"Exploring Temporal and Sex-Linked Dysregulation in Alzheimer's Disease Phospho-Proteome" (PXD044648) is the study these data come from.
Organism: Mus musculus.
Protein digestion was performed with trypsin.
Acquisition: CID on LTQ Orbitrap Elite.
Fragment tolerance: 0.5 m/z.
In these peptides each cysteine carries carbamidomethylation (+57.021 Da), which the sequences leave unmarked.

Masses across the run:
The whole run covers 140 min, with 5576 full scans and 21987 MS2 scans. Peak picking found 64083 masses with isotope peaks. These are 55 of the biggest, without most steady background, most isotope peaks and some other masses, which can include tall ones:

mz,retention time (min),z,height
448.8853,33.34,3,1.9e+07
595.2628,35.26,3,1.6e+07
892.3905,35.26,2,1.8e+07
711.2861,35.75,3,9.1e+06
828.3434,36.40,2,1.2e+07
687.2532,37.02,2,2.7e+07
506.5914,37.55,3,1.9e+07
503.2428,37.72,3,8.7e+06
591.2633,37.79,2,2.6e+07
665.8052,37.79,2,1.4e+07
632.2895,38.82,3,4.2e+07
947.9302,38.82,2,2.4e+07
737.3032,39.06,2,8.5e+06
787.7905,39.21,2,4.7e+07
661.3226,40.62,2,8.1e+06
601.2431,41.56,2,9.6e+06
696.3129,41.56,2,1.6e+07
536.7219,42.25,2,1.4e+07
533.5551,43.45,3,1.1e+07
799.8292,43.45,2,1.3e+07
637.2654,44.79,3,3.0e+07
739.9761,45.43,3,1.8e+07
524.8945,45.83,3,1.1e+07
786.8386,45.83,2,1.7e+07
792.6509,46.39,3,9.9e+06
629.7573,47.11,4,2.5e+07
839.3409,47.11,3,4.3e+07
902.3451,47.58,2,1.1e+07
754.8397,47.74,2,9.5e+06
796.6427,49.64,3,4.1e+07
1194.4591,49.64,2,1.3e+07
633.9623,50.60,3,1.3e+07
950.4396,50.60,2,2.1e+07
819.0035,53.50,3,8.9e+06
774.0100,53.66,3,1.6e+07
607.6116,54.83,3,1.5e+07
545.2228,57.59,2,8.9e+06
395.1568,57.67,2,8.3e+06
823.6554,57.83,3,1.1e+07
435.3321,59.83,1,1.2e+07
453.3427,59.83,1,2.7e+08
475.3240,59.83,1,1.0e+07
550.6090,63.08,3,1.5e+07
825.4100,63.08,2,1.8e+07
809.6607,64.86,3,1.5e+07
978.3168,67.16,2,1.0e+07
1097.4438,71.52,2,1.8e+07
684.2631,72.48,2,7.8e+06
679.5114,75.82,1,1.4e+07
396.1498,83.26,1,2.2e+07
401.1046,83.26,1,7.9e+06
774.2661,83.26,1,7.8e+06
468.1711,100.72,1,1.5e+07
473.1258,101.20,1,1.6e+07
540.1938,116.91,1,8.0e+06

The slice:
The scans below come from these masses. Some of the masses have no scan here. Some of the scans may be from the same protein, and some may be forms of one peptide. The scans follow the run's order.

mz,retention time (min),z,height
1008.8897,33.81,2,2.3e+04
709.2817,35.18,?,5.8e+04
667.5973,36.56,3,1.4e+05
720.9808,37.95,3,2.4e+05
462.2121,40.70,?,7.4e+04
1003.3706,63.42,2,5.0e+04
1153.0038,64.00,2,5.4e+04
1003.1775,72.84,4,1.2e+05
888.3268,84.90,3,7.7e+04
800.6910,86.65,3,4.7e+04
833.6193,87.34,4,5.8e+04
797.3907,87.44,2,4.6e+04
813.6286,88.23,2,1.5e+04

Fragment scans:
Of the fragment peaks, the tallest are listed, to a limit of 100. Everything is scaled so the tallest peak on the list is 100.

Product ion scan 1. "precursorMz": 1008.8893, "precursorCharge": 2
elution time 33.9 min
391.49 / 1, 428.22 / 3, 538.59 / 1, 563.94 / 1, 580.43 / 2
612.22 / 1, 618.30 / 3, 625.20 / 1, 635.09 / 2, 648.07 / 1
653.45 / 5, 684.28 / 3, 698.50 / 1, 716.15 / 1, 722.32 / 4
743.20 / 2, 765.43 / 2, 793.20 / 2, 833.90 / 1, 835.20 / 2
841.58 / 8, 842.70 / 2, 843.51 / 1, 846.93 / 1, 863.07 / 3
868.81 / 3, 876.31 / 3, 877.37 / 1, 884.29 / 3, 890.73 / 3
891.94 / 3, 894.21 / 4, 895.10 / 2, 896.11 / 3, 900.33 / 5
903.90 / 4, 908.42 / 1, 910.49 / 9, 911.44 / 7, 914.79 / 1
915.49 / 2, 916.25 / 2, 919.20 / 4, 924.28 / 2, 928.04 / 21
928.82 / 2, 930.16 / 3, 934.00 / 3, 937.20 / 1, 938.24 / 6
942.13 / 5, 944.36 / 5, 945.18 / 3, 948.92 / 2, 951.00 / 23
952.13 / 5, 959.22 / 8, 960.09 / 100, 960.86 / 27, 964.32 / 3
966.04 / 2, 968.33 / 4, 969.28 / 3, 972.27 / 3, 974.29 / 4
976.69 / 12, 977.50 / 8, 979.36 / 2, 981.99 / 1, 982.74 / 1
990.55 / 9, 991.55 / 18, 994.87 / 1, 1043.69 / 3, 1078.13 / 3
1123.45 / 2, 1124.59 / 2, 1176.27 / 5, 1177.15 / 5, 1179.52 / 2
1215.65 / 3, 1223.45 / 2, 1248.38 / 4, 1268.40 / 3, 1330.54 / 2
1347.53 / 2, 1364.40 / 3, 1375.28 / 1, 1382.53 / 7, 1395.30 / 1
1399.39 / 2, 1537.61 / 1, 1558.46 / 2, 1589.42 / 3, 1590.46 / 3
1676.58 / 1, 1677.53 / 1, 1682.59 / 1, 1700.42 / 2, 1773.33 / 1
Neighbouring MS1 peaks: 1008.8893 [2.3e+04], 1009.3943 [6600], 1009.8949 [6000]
Annotated peaks: 428.22 [y4] | 653.45 [y6 +PK] | 841.58 [y8 +TS] | 1382.53 [y13] | 635.09 [b6] | 894.21 [b9 +SGD] | 1176.27 [b11 +S[+79.9663]D] | 1364.40 [b13 +TS] | 1589.42 [b15 +PK] | 876.31 [b9-H2O] | 960.09 [prec-H3PO4²⁺] | 842.70 [y8 M+1] | 877.37 [b9-H2O M+1] | 895.10 [b9 M+1] | 1590.46 [b15 M+1]
Putative peptide: AM[+15.9949]GDEDSGDS[+79.9663]DTSPKPSPK
Reliability: 60%
Close rivals: AM[+15.9949]GDEDS[+79.9663]GDSDTSPKPSPK (prob. 30%); AM[+15.9949]GDEDSGDSDTS[+79.9663]PKPSPK (prob. 10%)
Source protein: Disks large-associated protein 1 (Dlgap1, Q9D415)

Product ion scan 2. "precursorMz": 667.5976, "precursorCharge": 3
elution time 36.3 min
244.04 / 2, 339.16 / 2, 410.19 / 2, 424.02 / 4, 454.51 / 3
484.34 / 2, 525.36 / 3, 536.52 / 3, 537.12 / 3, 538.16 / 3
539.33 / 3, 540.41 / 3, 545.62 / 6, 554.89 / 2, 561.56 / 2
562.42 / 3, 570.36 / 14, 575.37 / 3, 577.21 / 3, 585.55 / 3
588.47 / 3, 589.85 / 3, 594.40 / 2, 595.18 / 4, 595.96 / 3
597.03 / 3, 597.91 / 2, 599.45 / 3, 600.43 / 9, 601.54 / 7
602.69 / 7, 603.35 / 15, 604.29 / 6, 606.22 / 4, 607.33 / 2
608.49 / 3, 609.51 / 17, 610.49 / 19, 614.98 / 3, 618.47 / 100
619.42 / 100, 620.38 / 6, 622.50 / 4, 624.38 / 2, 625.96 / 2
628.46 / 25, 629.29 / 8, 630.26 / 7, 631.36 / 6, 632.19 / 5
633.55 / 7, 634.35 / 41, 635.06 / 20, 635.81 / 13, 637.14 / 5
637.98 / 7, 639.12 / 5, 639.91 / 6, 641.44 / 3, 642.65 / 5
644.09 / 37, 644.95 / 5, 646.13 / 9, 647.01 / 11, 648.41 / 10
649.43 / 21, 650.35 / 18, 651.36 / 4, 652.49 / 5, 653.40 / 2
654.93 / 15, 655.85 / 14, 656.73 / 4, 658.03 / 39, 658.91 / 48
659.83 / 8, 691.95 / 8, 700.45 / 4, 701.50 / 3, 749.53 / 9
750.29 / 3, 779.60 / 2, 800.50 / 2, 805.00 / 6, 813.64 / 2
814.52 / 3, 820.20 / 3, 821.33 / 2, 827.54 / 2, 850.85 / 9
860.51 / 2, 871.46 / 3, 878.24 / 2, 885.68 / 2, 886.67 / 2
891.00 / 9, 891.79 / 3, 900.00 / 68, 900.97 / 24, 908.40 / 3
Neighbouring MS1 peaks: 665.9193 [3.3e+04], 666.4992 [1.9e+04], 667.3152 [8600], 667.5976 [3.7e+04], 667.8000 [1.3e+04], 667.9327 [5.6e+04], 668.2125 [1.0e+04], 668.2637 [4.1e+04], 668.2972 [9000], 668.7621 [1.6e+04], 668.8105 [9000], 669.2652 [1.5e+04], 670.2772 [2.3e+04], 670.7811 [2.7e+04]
Annotated peaks: 648.41 [y12²⁺] | 749.53 [y14²⁺ +DS] | 900.00 [y17²⁺ +GDE] | 600.43 [y17³⁺] | 644.09 [y18³⁺ +M] | 878.24 [b9] | 850.85 [y17-H3PO4²⁺] | 891.00 [y17-H2O²⁺] | 619.42 [b6 or y11²⁺] | 635.06 [prec-H3PO4³⁺]
Putative peptide: AMGDEDSGDSDTS[+79.9663]PKPSPK
Reliability: 60%
Close rivals: AMGDEDSGDS[+79.9663]DTSPKPSPK (prob. 15%); AMGDEDSGDSDTSPKPS[+79.9663]PK (prob. 15%); AMGDEDSGDSDT[+79.9663]SPKPSPK (prob. 5%)
Source protein: Disks large-associated protein 1 (Dlgap1, Q9D415)

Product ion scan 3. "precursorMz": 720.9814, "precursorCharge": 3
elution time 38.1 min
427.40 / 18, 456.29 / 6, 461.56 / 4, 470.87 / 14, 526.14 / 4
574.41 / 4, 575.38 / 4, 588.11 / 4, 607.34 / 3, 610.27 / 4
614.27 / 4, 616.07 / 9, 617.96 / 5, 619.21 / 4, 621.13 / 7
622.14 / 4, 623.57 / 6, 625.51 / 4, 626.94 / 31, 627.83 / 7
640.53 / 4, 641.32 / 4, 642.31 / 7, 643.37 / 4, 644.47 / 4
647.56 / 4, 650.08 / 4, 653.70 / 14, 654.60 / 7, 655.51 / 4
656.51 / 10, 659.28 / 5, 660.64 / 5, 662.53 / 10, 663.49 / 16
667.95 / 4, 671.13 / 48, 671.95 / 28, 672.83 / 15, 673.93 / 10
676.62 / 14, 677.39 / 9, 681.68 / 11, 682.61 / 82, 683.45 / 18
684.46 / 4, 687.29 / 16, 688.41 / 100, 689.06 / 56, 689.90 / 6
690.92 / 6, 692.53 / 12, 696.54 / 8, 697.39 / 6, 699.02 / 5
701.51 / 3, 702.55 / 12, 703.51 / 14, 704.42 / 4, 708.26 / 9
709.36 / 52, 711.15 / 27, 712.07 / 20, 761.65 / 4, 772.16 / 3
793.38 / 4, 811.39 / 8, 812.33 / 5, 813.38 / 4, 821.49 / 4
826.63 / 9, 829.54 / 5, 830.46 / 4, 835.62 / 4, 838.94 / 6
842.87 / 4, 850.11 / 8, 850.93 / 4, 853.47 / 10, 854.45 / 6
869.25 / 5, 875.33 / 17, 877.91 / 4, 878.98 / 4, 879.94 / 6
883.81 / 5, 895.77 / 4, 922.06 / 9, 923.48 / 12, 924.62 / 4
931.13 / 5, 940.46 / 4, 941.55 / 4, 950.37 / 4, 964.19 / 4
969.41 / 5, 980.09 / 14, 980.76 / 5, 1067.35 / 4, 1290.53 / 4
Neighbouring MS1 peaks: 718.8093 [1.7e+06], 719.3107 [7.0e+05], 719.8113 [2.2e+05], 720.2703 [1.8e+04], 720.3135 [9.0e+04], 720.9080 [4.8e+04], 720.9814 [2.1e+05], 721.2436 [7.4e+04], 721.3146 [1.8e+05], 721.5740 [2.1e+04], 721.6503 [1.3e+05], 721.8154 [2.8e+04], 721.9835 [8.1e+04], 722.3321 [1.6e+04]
Annotated peaks: 456.29 [y4] | 642.31 [y6 +SV] | 427.40 [y8²⁺ +PN] | 940.46 [y9 +S] | 470.87 [y9²⁺] | 626.94 [y12²⁺ +PSQ] | 616.07 [y17³⁺] | 980.09 [y18²⁺ +L] | 682.61 [y19³⁺ +S] | 703.51 [b13²⁺] | 922.06 [b17²⁺] | 811.39 [b8-H3PO4] | 853.47 [y8 or b16²⁺] | 923.48 [y17²⁺ or y9-NH3] | 688.41 [prec-H3PO4³⁺] | 812.33 [b8-H3PO4 M+1]
Putative peptide: DSLSTHTS[+79.9663]PSQSPNSVHGSR
Reliability: 65%
Close rivals: DSLSTHT[+79.9663]SPSQSPNSVHGSR (prob. 20%); DSLSTHTSPS[+79.9663]QSPNSVHGSR (prob. 5%)
Source protein: Rabenosyn-5 (Rbsn, Q80Y56)

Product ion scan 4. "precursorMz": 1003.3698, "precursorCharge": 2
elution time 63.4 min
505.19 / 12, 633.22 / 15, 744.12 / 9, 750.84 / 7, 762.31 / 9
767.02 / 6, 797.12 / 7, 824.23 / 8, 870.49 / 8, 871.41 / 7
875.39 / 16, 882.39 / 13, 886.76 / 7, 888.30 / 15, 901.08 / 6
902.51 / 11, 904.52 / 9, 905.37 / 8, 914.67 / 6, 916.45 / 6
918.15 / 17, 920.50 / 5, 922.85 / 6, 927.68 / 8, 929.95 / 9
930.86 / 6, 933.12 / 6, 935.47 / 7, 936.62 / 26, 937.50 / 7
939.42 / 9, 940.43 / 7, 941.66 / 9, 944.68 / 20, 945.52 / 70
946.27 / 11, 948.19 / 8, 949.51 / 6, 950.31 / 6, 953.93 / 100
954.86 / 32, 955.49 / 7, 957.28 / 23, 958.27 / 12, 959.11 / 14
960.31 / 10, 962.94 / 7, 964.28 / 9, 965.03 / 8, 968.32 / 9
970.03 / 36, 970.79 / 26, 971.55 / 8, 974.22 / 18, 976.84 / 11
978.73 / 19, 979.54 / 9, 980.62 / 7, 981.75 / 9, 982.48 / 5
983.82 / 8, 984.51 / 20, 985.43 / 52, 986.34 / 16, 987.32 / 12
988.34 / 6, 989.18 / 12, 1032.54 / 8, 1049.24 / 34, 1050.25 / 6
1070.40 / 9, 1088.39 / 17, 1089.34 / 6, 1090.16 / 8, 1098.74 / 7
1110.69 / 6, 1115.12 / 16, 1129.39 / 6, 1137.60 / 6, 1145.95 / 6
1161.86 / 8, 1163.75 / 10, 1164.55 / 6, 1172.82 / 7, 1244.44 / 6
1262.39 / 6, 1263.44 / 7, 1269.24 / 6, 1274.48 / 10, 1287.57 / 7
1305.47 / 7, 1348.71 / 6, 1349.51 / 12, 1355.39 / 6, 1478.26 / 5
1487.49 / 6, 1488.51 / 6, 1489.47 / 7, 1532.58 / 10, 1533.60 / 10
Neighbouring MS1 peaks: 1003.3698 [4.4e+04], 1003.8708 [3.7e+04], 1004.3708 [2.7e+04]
Annotated peaks: 744.12 [y7] | 918.15 [y9 +SS] | 1049.24 [y10 +M] | 1263.44 [y12 +TI] | 1489.47 [y14 +PE] | 957.28 [b9] | 1088.39 [b10 +M] | 1262.39 [b12 +SS] | 1532.58 [b15 +GNV] | 939.42 [b9-H2O] | 1070.40 [b10-H2O] | 1244.44 [b12-H2O] | 953.93 [prec-H3PO4²⁺] | 940.43 [b9-H2O M+1] | 958.27 [b9 M+1] | 1050.25 [y10 M+1] | 1089.34 [b10 M+1] | 1533.60 [b15 M+1]
Putative peptide: DDGDNPETIMSSGNVNS[+79.9663]SS
Reliability: 45%
Close rivals: DDGDNPETIMSSGNVNSS[+79.9663]S (prob. 25%); DDGDNPETIMSSGNVNSSS[+79.9663] (prob. 10%); DDGDNPETIMS[+79.9663]SGNVNSSS (prob. 5%)
Source protein: Sphingosine 1-phosphate receptor 1 (S1pr1, O08530)

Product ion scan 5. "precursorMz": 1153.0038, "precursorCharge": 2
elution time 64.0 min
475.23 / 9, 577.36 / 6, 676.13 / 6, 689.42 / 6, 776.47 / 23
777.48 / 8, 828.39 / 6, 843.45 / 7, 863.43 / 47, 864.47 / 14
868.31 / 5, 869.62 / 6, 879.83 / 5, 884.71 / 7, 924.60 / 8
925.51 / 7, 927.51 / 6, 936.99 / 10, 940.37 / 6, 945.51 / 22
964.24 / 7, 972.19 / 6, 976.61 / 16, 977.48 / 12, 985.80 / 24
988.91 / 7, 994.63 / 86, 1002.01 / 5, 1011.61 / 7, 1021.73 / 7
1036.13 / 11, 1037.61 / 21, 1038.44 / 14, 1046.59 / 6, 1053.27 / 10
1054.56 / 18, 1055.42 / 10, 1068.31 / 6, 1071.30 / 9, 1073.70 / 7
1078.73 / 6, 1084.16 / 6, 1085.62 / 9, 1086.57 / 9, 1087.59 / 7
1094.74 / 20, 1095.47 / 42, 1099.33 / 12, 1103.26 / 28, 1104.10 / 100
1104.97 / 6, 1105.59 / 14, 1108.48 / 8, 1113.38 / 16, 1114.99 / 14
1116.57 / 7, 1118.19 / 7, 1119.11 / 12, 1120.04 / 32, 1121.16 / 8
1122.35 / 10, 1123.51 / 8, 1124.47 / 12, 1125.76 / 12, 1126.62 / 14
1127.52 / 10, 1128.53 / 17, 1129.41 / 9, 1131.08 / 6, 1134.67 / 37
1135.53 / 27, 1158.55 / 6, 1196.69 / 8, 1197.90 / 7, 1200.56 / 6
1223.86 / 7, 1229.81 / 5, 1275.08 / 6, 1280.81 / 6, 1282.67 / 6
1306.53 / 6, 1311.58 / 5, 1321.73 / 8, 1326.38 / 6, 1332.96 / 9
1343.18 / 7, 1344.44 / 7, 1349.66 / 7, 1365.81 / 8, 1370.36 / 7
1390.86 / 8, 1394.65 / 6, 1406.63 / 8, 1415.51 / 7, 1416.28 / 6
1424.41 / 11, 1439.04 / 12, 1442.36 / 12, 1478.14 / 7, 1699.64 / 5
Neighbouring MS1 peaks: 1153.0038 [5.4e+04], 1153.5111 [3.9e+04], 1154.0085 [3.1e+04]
Annotated peaks: 475.23 [y4] | 689.42 [y6 +TL] | 776.47 [y7 +S] | 863.43 [y8 +S] | 976.61 [y9 +L] | 1105.59 [y10 +E] | 1321.73 [y12 +SE] | 994.63 [y18²⁺] | 1071.30 [b10] | 1200.56 [b11 +E] | 1442.36 [b13 +EL] | 1053.27 [b10-H2O] | 1311.58 [b12-H2O] | 1344.44 [b13-H3PO4] | 1424.41 [b13-H2O] | 1699.64 [b16-H2O] | 1104.10 [prec-H3PO4²⁺] | 777.48 [y7 M+1] | 864.47 [y8 M+1] | 977.48 [y9 M+1]
Putative peptide: ETSPSS[+79.9663]NNSSEELSSTLQLSK
Reliability: 30%
Close rivals: ETSPS[+79.9663]SNNSSEELSSTLQLSK (prob. 30%); ETSPSSNNS[+79.9663]SEELSSTLQLSK (prob. 25%); ETS[+79.9663]PSSNNSSEELSSTLQLSK (prob. 10%)
Source protein: N-terminal EF-hand calcium-binding protein 1 (Necab1, Q8BG18)

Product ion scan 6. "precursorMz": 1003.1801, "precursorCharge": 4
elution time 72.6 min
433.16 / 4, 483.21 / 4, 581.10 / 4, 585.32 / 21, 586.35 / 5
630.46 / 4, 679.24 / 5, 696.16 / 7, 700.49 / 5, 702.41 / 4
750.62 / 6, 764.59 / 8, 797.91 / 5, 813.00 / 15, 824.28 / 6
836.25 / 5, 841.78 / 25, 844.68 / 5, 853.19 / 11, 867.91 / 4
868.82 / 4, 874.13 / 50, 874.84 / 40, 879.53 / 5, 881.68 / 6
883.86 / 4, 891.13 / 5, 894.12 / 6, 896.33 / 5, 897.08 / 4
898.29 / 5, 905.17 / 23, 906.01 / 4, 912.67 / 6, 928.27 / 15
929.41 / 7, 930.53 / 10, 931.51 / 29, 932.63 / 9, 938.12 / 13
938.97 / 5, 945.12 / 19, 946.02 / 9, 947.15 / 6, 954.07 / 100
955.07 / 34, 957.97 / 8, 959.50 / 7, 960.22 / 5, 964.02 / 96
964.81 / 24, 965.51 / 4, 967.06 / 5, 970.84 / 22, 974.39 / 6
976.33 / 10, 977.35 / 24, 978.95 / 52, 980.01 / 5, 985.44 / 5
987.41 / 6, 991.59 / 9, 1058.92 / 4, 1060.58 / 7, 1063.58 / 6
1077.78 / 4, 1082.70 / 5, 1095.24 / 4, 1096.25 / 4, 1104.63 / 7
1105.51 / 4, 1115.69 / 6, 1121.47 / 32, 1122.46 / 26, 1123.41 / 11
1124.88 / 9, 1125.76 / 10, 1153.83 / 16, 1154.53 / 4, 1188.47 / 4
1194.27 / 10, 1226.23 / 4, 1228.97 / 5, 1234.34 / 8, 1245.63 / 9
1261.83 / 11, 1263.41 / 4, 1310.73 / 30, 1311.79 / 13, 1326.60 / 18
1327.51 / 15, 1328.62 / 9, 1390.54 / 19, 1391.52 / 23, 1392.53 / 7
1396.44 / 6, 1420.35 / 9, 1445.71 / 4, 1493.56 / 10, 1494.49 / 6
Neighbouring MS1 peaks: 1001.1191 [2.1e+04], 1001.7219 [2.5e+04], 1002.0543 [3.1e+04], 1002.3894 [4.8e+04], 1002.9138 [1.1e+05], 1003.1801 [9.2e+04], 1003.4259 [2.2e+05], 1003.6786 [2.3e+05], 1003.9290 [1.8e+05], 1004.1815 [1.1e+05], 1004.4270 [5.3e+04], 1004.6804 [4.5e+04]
Annotated peaks: 433.16 [y4] | 702.41 [y7 +GPD] | 928.27 [y9 +PE] | 1095.24 [y10 +S[+79.9663]] | 1263.41 [y12 +PA] | 813.00 [y15²⁺ +PPS[+79.9663]] | 1124.88 [y20²⁺] | 1153.83 [y21²⁺ +G] | 1310.73 [y24²⁺ +PGC] | 874.13 [y24³⁺] | 931.51 [y26³⁺ +GD] | 964.02 [y27³⁺ +P] | 824.28 [b6] | 1121.47 [b9 +EPA] | 1390.54 [b12 +PGD] | 853.19 [b15²⁺ +PGC] | 1058.92 [b19²⁺] | 841.78 [y23³⁺ or y16-H3PO4²⁺] | 1261.83 [y23²⁺ or y24-H3PO4²⁺] | 978.95 [prec-H3PO4⁴⁺] | 929.41 [y9 M+1] | 1122.46 [b9 M+1]
Putative peptide: FEDYLREPAPGDPGCGPEELRPPS[+79.9663]PAS[+79.9663]PEGPDTGQK
Reliability: 98%
Source protein: Oxidation resistance protein 1 (Oxr1, E9Q0A7)

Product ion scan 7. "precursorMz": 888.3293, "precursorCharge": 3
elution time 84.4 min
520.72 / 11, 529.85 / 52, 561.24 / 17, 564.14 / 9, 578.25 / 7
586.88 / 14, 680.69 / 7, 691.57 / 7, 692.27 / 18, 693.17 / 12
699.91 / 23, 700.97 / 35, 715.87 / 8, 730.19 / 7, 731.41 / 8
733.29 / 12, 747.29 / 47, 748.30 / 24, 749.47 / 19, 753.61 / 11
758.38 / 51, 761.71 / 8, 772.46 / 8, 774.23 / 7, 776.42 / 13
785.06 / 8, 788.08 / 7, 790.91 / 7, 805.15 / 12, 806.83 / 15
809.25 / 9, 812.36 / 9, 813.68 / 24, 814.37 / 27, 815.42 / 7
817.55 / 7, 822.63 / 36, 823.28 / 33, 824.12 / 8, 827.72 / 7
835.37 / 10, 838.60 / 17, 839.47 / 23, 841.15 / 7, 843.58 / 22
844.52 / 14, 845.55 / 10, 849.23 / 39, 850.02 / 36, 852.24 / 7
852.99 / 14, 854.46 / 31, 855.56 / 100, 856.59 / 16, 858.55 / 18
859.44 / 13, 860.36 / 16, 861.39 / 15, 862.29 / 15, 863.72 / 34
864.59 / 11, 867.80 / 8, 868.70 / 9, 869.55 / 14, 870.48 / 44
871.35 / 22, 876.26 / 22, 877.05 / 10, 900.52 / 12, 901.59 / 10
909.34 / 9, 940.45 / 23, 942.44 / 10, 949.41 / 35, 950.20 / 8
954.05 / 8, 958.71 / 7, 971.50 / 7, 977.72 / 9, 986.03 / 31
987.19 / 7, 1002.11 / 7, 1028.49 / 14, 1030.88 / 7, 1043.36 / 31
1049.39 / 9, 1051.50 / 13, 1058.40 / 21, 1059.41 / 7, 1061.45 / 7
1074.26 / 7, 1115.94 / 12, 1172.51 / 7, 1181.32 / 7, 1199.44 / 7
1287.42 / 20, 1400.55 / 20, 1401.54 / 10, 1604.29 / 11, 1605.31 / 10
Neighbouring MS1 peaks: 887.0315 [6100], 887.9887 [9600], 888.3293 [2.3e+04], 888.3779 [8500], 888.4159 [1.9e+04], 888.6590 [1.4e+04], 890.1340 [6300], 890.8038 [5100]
Annotated peaks: 561.24 [y4] | 747.29 [y5 +W] | 860.36 [y6 +L] | 1058.40 [y8 +PT] | 529.85 [y8²⁺] | 586.88 [y9²⁺ +N] | 986.03 [y15²⁺] | 1181.32 [y18²⁺ +DFQ] | 564.14 [b5] | 692.27 [b6 +Q] | 1061.45 [b9 +S[+79.9663]DS] | 1604.29 [b13] | 1051.50 [b17²⁺] | 1115.94 [b18²⁺ +E] | 841.15 [b7-H2O] | 876.26 [b8-H3PO4] | 1043.36 [b9-H2O] | 852.99 [b15-H3PO4²⁺] | 909.34 [b16-H3PO4²⁺] | 949.41 [b16-H2O²⁺] | 855.56 [prec-H3PO4³⁺] | 748.30 [y5 M+1] | 1059.41 [y8 M+1] | 1605.31 [b13 M+1]
Putative peptide: GDEDFQS[+79.9663]DSDS[+79.9663]FNPTLWEEQR at M+1
Reliability: 45%
Close rivals: GDEDFQSDS[+79.9663]DS[+79.9663]FNPTLWEEQR at M+1 (prob. 40%); GDEDFQS[+79.9663]DS[+79.9663]DSFNPTLWEEQR at M+1 (prob. 15%)
Source protein: Leucine-rich repeat-containing protein 7 (Lrrc7, Q80TE7)

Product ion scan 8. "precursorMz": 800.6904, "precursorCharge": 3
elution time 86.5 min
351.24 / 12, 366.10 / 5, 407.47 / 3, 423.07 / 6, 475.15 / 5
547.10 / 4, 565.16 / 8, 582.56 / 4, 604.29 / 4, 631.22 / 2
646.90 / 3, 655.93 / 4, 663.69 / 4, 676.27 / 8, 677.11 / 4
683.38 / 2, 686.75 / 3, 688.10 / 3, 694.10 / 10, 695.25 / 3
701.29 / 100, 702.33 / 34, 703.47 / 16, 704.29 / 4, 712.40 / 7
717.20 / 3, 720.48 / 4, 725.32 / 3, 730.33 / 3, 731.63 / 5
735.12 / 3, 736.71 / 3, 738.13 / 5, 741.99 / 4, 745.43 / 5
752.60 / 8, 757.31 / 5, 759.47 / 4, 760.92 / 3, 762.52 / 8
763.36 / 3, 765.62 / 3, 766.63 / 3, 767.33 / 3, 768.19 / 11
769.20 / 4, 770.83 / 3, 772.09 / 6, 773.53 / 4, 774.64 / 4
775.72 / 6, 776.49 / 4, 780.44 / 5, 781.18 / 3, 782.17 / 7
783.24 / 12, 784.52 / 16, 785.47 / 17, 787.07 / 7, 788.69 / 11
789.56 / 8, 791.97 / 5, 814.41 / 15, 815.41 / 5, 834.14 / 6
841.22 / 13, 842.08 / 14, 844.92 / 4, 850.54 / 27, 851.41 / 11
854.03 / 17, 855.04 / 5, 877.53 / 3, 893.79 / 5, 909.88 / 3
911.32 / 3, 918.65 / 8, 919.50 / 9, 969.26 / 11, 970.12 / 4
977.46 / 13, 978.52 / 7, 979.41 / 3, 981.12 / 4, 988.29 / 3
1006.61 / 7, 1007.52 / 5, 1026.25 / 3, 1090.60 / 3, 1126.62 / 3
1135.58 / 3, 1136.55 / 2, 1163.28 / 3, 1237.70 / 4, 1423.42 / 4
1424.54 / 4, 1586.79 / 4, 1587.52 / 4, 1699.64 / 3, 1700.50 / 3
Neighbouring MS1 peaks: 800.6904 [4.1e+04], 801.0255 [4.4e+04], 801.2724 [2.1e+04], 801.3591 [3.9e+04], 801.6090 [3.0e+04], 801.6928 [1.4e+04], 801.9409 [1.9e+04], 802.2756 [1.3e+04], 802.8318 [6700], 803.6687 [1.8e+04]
Annotated peaks: 475.15 [y4] | 604.29 [y5 +E] | 701.29 [y6 +P] | 351.24 [y6²⁺] | 814.41 [y7 +I] | 977.46 [y8 +Y] | 1090.60 [y9 +I] | 854.03 [y15²⁺] | 918.65 [y16²⁺ +E] | 969.26 [y17²⁺ +T] | 565.16 [b5] | 694.10 [b6 +E] | 781.18 [b7 +S] | 1699.64 [b15] | 850.54 [b15²⁺] | 366.10 [b4-H3PO4] | 547.10 [b5-H2O] | 841.22 [b15-H2O²⁺] | 768.19 [prec-H3PO4³⁺] | 695.25 [b6 M+1] | 702.33 [y6 M+1] | 815.41 [y7 M+1] | 978.52 [y8 M+1] | 1700.50 [b15 M+1]
Putative peptide: [-17.0265]-QNS[+79.9663]ATESAESIEIYIPEAQTR
Reliability: 95%
Source protein: Disks large-associated protein 1 (Dlgap1, Q9D415)

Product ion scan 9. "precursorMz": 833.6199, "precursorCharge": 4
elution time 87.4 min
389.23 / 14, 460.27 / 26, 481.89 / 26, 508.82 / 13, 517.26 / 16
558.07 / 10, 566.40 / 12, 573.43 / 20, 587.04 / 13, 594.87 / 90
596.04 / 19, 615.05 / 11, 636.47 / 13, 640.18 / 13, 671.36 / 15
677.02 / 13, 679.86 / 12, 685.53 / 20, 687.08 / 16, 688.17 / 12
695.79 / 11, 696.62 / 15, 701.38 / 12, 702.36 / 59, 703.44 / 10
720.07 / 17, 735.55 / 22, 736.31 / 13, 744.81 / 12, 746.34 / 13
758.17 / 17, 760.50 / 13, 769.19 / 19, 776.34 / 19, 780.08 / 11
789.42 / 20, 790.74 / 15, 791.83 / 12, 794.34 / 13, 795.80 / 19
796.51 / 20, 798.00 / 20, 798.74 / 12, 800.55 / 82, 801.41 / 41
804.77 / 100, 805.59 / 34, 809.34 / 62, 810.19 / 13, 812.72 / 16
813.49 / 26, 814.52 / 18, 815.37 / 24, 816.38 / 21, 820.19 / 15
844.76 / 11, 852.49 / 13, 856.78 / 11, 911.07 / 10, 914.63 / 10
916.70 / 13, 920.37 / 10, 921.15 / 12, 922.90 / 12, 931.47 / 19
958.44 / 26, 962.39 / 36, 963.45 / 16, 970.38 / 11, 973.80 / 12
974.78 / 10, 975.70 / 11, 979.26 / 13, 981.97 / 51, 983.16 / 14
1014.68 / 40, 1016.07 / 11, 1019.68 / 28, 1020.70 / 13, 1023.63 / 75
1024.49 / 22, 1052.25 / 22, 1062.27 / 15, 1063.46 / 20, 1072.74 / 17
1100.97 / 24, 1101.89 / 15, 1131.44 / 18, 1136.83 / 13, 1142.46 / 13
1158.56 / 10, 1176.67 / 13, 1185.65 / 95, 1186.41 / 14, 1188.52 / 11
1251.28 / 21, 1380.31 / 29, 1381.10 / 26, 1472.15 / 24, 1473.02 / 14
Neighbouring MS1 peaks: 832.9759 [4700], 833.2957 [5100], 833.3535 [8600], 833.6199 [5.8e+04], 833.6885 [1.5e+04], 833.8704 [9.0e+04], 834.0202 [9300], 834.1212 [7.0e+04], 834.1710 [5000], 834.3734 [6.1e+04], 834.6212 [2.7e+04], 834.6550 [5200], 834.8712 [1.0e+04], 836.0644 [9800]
Annotated peaks: 389.23 [y3 +LEK] | 460.27 [y4 +A] | 573.43 [y5 +L] | 702.36 [y6 +E] | 962.39 [y8 +ME] | 1188.52 [y10 +PE] | 594.87 [y10²⁺] | 1100.97 [y18²⁺] | 1131.44 [b10] | 615.05 [b11²⁺ +P] | 744.81 [b13²⁺ +FL] | 931.47 [b16²⁺ +EDE] | 981.97 [b17²⁺ +T] | 1185.65 [b20²⁺ +T[+79.9663]PE] | 1380.31 [b23²⁺ +MEE] | 517.26 [b10-H3PO4²⁺] | 760.50 [b14-H3PO4²⁺] | 1023.63 [b18-H3PO4²⁺] | 800.55 [y13²⁺ or b14-H2O²⁺] | 1472.15 [b25²⁺ or y25-H2O²⁺] | 809.34 [prec-H3PO4⁴⁺] | 703.44 [y6 M+1] | 963.45 [y8 M+1]
Putative peptide: KLES[+79.9663]PPPSTNPFLEDETT[+79.9663]PEMEELALEK
Reliability: 75%
Close rivals: KLESPPPS[+79.9663]TNPFLEDETT[+79.9663]PEMEELALEK (prob. 15%)
Source protein: Vacuolar protein sorting-associated protein 53 homolog (Vps53, Q8CCB4)

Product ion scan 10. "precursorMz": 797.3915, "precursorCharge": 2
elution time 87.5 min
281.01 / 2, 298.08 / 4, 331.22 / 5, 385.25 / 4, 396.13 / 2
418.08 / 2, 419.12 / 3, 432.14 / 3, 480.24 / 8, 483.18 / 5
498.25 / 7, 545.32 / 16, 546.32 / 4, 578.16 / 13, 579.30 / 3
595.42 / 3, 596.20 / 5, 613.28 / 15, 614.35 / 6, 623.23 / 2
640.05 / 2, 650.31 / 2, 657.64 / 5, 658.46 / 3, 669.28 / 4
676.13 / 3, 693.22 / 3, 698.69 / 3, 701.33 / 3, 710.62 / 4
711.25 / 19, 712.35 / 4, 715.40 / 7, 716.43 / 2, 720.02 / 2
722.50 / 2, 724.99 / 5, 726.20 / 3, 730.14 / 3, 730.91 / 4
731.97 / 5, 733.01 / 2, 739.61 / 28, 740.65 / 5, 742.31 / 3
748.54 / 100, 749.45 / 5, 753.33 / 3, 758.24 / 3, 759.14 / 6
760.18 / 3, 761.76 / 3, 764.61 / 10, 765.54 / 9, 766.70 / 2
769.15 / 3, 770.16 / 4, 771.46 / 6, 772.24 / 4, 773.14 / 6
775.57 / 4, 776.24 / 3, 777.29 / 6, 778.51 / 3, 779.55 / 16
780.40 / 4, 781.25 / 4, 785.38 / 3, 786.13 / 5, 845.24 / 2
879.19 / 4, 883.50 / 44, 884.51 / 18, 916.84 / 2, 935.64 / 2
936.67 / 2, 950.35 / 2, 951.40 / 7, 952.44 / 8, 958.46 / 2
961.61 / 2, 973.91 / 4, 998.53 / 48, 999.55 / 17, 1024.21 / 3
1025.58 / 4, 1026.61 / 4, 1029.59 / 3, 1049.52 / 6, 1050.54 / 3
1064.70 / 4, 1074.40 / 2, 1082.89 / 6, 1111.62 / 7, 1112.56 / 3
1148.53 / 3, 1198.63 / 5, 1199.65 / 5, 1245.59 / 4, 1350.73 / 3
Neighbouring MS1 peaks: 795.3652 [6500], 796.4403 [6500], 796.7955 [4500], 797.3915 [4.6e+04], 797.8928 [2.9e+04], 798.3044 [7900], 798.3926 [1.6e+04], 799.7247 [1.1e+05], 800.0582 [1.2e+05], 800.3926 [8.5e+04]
Annotated peaks: 331.22 [y3 +SPK] | 432.14 [y4 +T] | 545.32 [y5 +L] | 715.40 [y7 +GL] | 883.50 [y9 +PA] | 998.53 [y10 +D] | 1111.62 [y11 +L] | 1198.63 [y12 +S] | 281.01 [b2 +S[+79.9663]L] | 396.13 [b3 +D] | 483.18 [b4 +S] | 596.20 [b5 +L] | 711.25 [b6 +D] | 1049.52 [b10] | 1350.73 [b13 +LTS] | 298.08 [b3-H3PO4] | 385.25 [b4-H3PO4] | 498.25 [b5-H3PO4] | 578.16 [b5-H2O] | 613.28 [b6-H3PO4] | 693.22 [b6-H2O] | 951.40 [b10-H3PO4] | 1245.59 [b12-H2O] | 748.54 [prec-H3PO4²⁺] | 546.32 [y5 M+1] | 579.30 [b5-H2O M+1] | 614.35 [b6-H3PO4 M+1] | 712.35 [b6 M+1] | 716.43 [y7 M+1] | 884.51 [y9 M+1] | 999.55 [y10 M+1] | 1050.54 [b10 M+1] | 1112.56 [y11 M+1]
Putative peptide: S[+79.9663]LDSLDPAGLLTSPK
Reliability: 99%
Source protein: Disks large-associated protein 1 (Dlgap1, Q9D415)

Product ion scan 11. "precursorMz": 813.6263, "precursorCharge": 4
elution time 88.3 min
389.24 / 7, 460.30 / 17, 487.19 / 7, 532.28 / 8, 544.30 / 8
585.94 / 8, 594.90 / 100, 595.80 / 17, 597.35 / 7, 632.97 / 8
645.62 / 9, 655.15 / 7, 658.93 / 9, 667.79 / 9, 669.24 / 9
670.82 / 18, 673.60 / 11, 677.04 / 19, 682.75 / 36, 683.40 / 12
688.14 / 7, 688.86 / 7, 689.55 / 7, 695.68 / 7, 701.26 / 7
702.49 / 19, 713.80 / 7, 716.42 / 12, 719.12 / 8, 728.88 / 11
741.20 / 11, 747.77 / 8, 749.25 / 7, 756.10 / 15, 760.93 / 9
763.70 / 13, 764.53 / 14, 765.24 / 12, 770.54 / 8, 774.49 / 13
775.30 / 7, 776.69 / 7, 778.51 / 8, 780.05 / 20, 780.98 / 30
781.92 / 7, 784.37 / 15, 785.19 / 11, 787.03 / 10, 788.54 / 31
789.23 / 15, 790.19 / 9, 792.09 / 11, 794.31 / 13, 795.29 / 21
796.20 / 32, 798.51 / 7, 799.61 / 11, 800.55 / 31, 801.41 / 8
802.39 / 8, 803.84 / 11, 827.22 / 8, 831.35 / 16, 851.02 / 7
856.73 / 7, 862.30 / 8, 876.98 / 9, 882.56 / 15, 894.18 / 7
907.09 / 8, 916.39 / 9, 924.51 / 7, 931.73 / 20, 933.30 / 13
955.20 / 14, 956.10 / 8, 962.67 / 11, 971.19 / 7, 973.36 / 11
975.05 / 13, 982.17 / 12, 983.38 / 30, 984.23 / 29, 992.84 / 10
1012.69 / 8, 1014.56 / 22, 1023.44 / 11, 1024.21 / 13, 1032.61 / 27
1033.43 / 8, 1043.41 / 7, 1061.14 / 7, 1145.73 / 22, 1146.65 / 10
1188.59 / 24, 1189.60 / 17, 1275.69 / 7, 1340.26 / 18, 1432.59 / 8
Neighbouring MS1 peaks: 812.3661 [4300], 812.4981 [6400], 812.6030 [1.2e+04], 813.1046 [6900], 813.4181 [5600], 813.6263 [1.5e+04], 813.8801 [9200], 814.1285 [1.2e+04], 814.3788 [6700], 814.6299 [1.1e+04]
Annotated peaks: 389.24 [y3 +LEK] | 460.30 [y4 +A] | 702.49 [y6 +EL] | 831.35 [y7 +E] | 962.67 [y8 +M] | 1188.59 [y10 +PE] | 594.90 [y10²⁺] | 1012.69 [y17²⁺] | 1061.14 [y18²⁺ +P] | 916.39 [b8] | 931.73 [b16²⁺] | 982.17 [b17²⁺ +T] | 1032.61 [b18²⁺ +T] | 1145.73 [b20²⁺ +PE] | 1275.69 [b22²⁺ +ME] | 1340.26 [b23²⁺ +E] | 800.55 [b14-H2O²⁺] | 933.30 [b17-H3PO4²⁺] | 983.38 [b18-H3PO4²⁺] | 882.56 [y15²⁺ or b16-H3PO4²⁺] | 789.23 [prec-H3PO4⁴⁺] | 1189.60 [y10 M+1]
Putative peptide: KLES[+79.9663]PPPSTNPFLEDETTPEMEELALEK
Reliability: 75%
Close rivals: KLESPPPS[+79.9663]TNPFLEDETTPEMEELALEK (prob. 20%); KLESPPPST[+79.9663]NPFLEDETTPEMEELALEK (prob. 5%)
Source protein: Vacuolar protein sorting-associated protein 53 homolog (Vps53, Q8CCB4)

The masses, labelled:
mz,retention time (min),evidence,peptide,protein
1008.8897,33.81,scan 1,AM[+15.9949]GDEDSGDS[+79.9663]DTSPKPSPK (site uncertain),Dlgap1
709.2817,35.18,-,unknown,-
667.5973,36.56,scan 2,AMGDEDSGDSDTS[+79.9663]PKPSPK (site uncertain),Dlgap1
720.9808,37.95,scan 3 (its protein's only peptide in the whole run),DSLSTHTS[+79.9663]PSQSPNSVHGSR (site uncertain),Rbsn (rests on one peptide)
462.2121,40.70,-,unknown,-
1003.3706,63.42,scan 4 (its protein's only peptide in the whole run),DDGDNPETIMSSGNVNS[+79.9663]SS (site uncertain),S1pr1 (rests on one peptide)
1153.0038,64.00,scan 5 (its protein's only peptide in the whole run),ETSPSS[+79.9663]NNSSEELSSTLQLSK (site uncertain),Necab1 (rests on one peptide)
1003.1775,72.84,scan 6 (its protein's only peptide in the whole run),FEDYLREPAPGDPGCGPEELRPPS[+79.9663]PAS[+79.9663]PEGPDTGQK,Oxr1 (rests on one peptide)
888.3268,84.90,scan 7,GDEDFQS[+79.9663]DSDS[+79.9663]FNPTLWEEQR at M+1 (site uncertain),Lrrc7
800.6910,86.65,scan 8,[-17.0265]-QNS[+79.9663]ATESAESIEIYIPEAQTR,Dlgap1
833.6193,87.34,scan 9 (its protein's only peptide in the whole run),KLES[+79.9663]PPPSTNPFLEDETT[+79.9663]PEMEELALEK (site uncertain),Vps53 (rests on one peptide)
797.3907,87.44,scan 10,S[+79.9663]LDSLDPAGLLTSPK,Dlgap1
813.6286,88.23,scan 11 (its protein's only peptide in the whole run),KLES[+79.9663]PPPSTNPFLEDETTPEMEELALEK (site uncertain),Vps53 (rests on one peptide)

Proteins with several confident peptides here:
- Scans 1, 2, 8 and 10: 3 peptides of Disks large-associated protein 1 (Dlgap1, Q9D415). These scans cover residues 356-374, 425-439 and 971-991 of its 992 residues.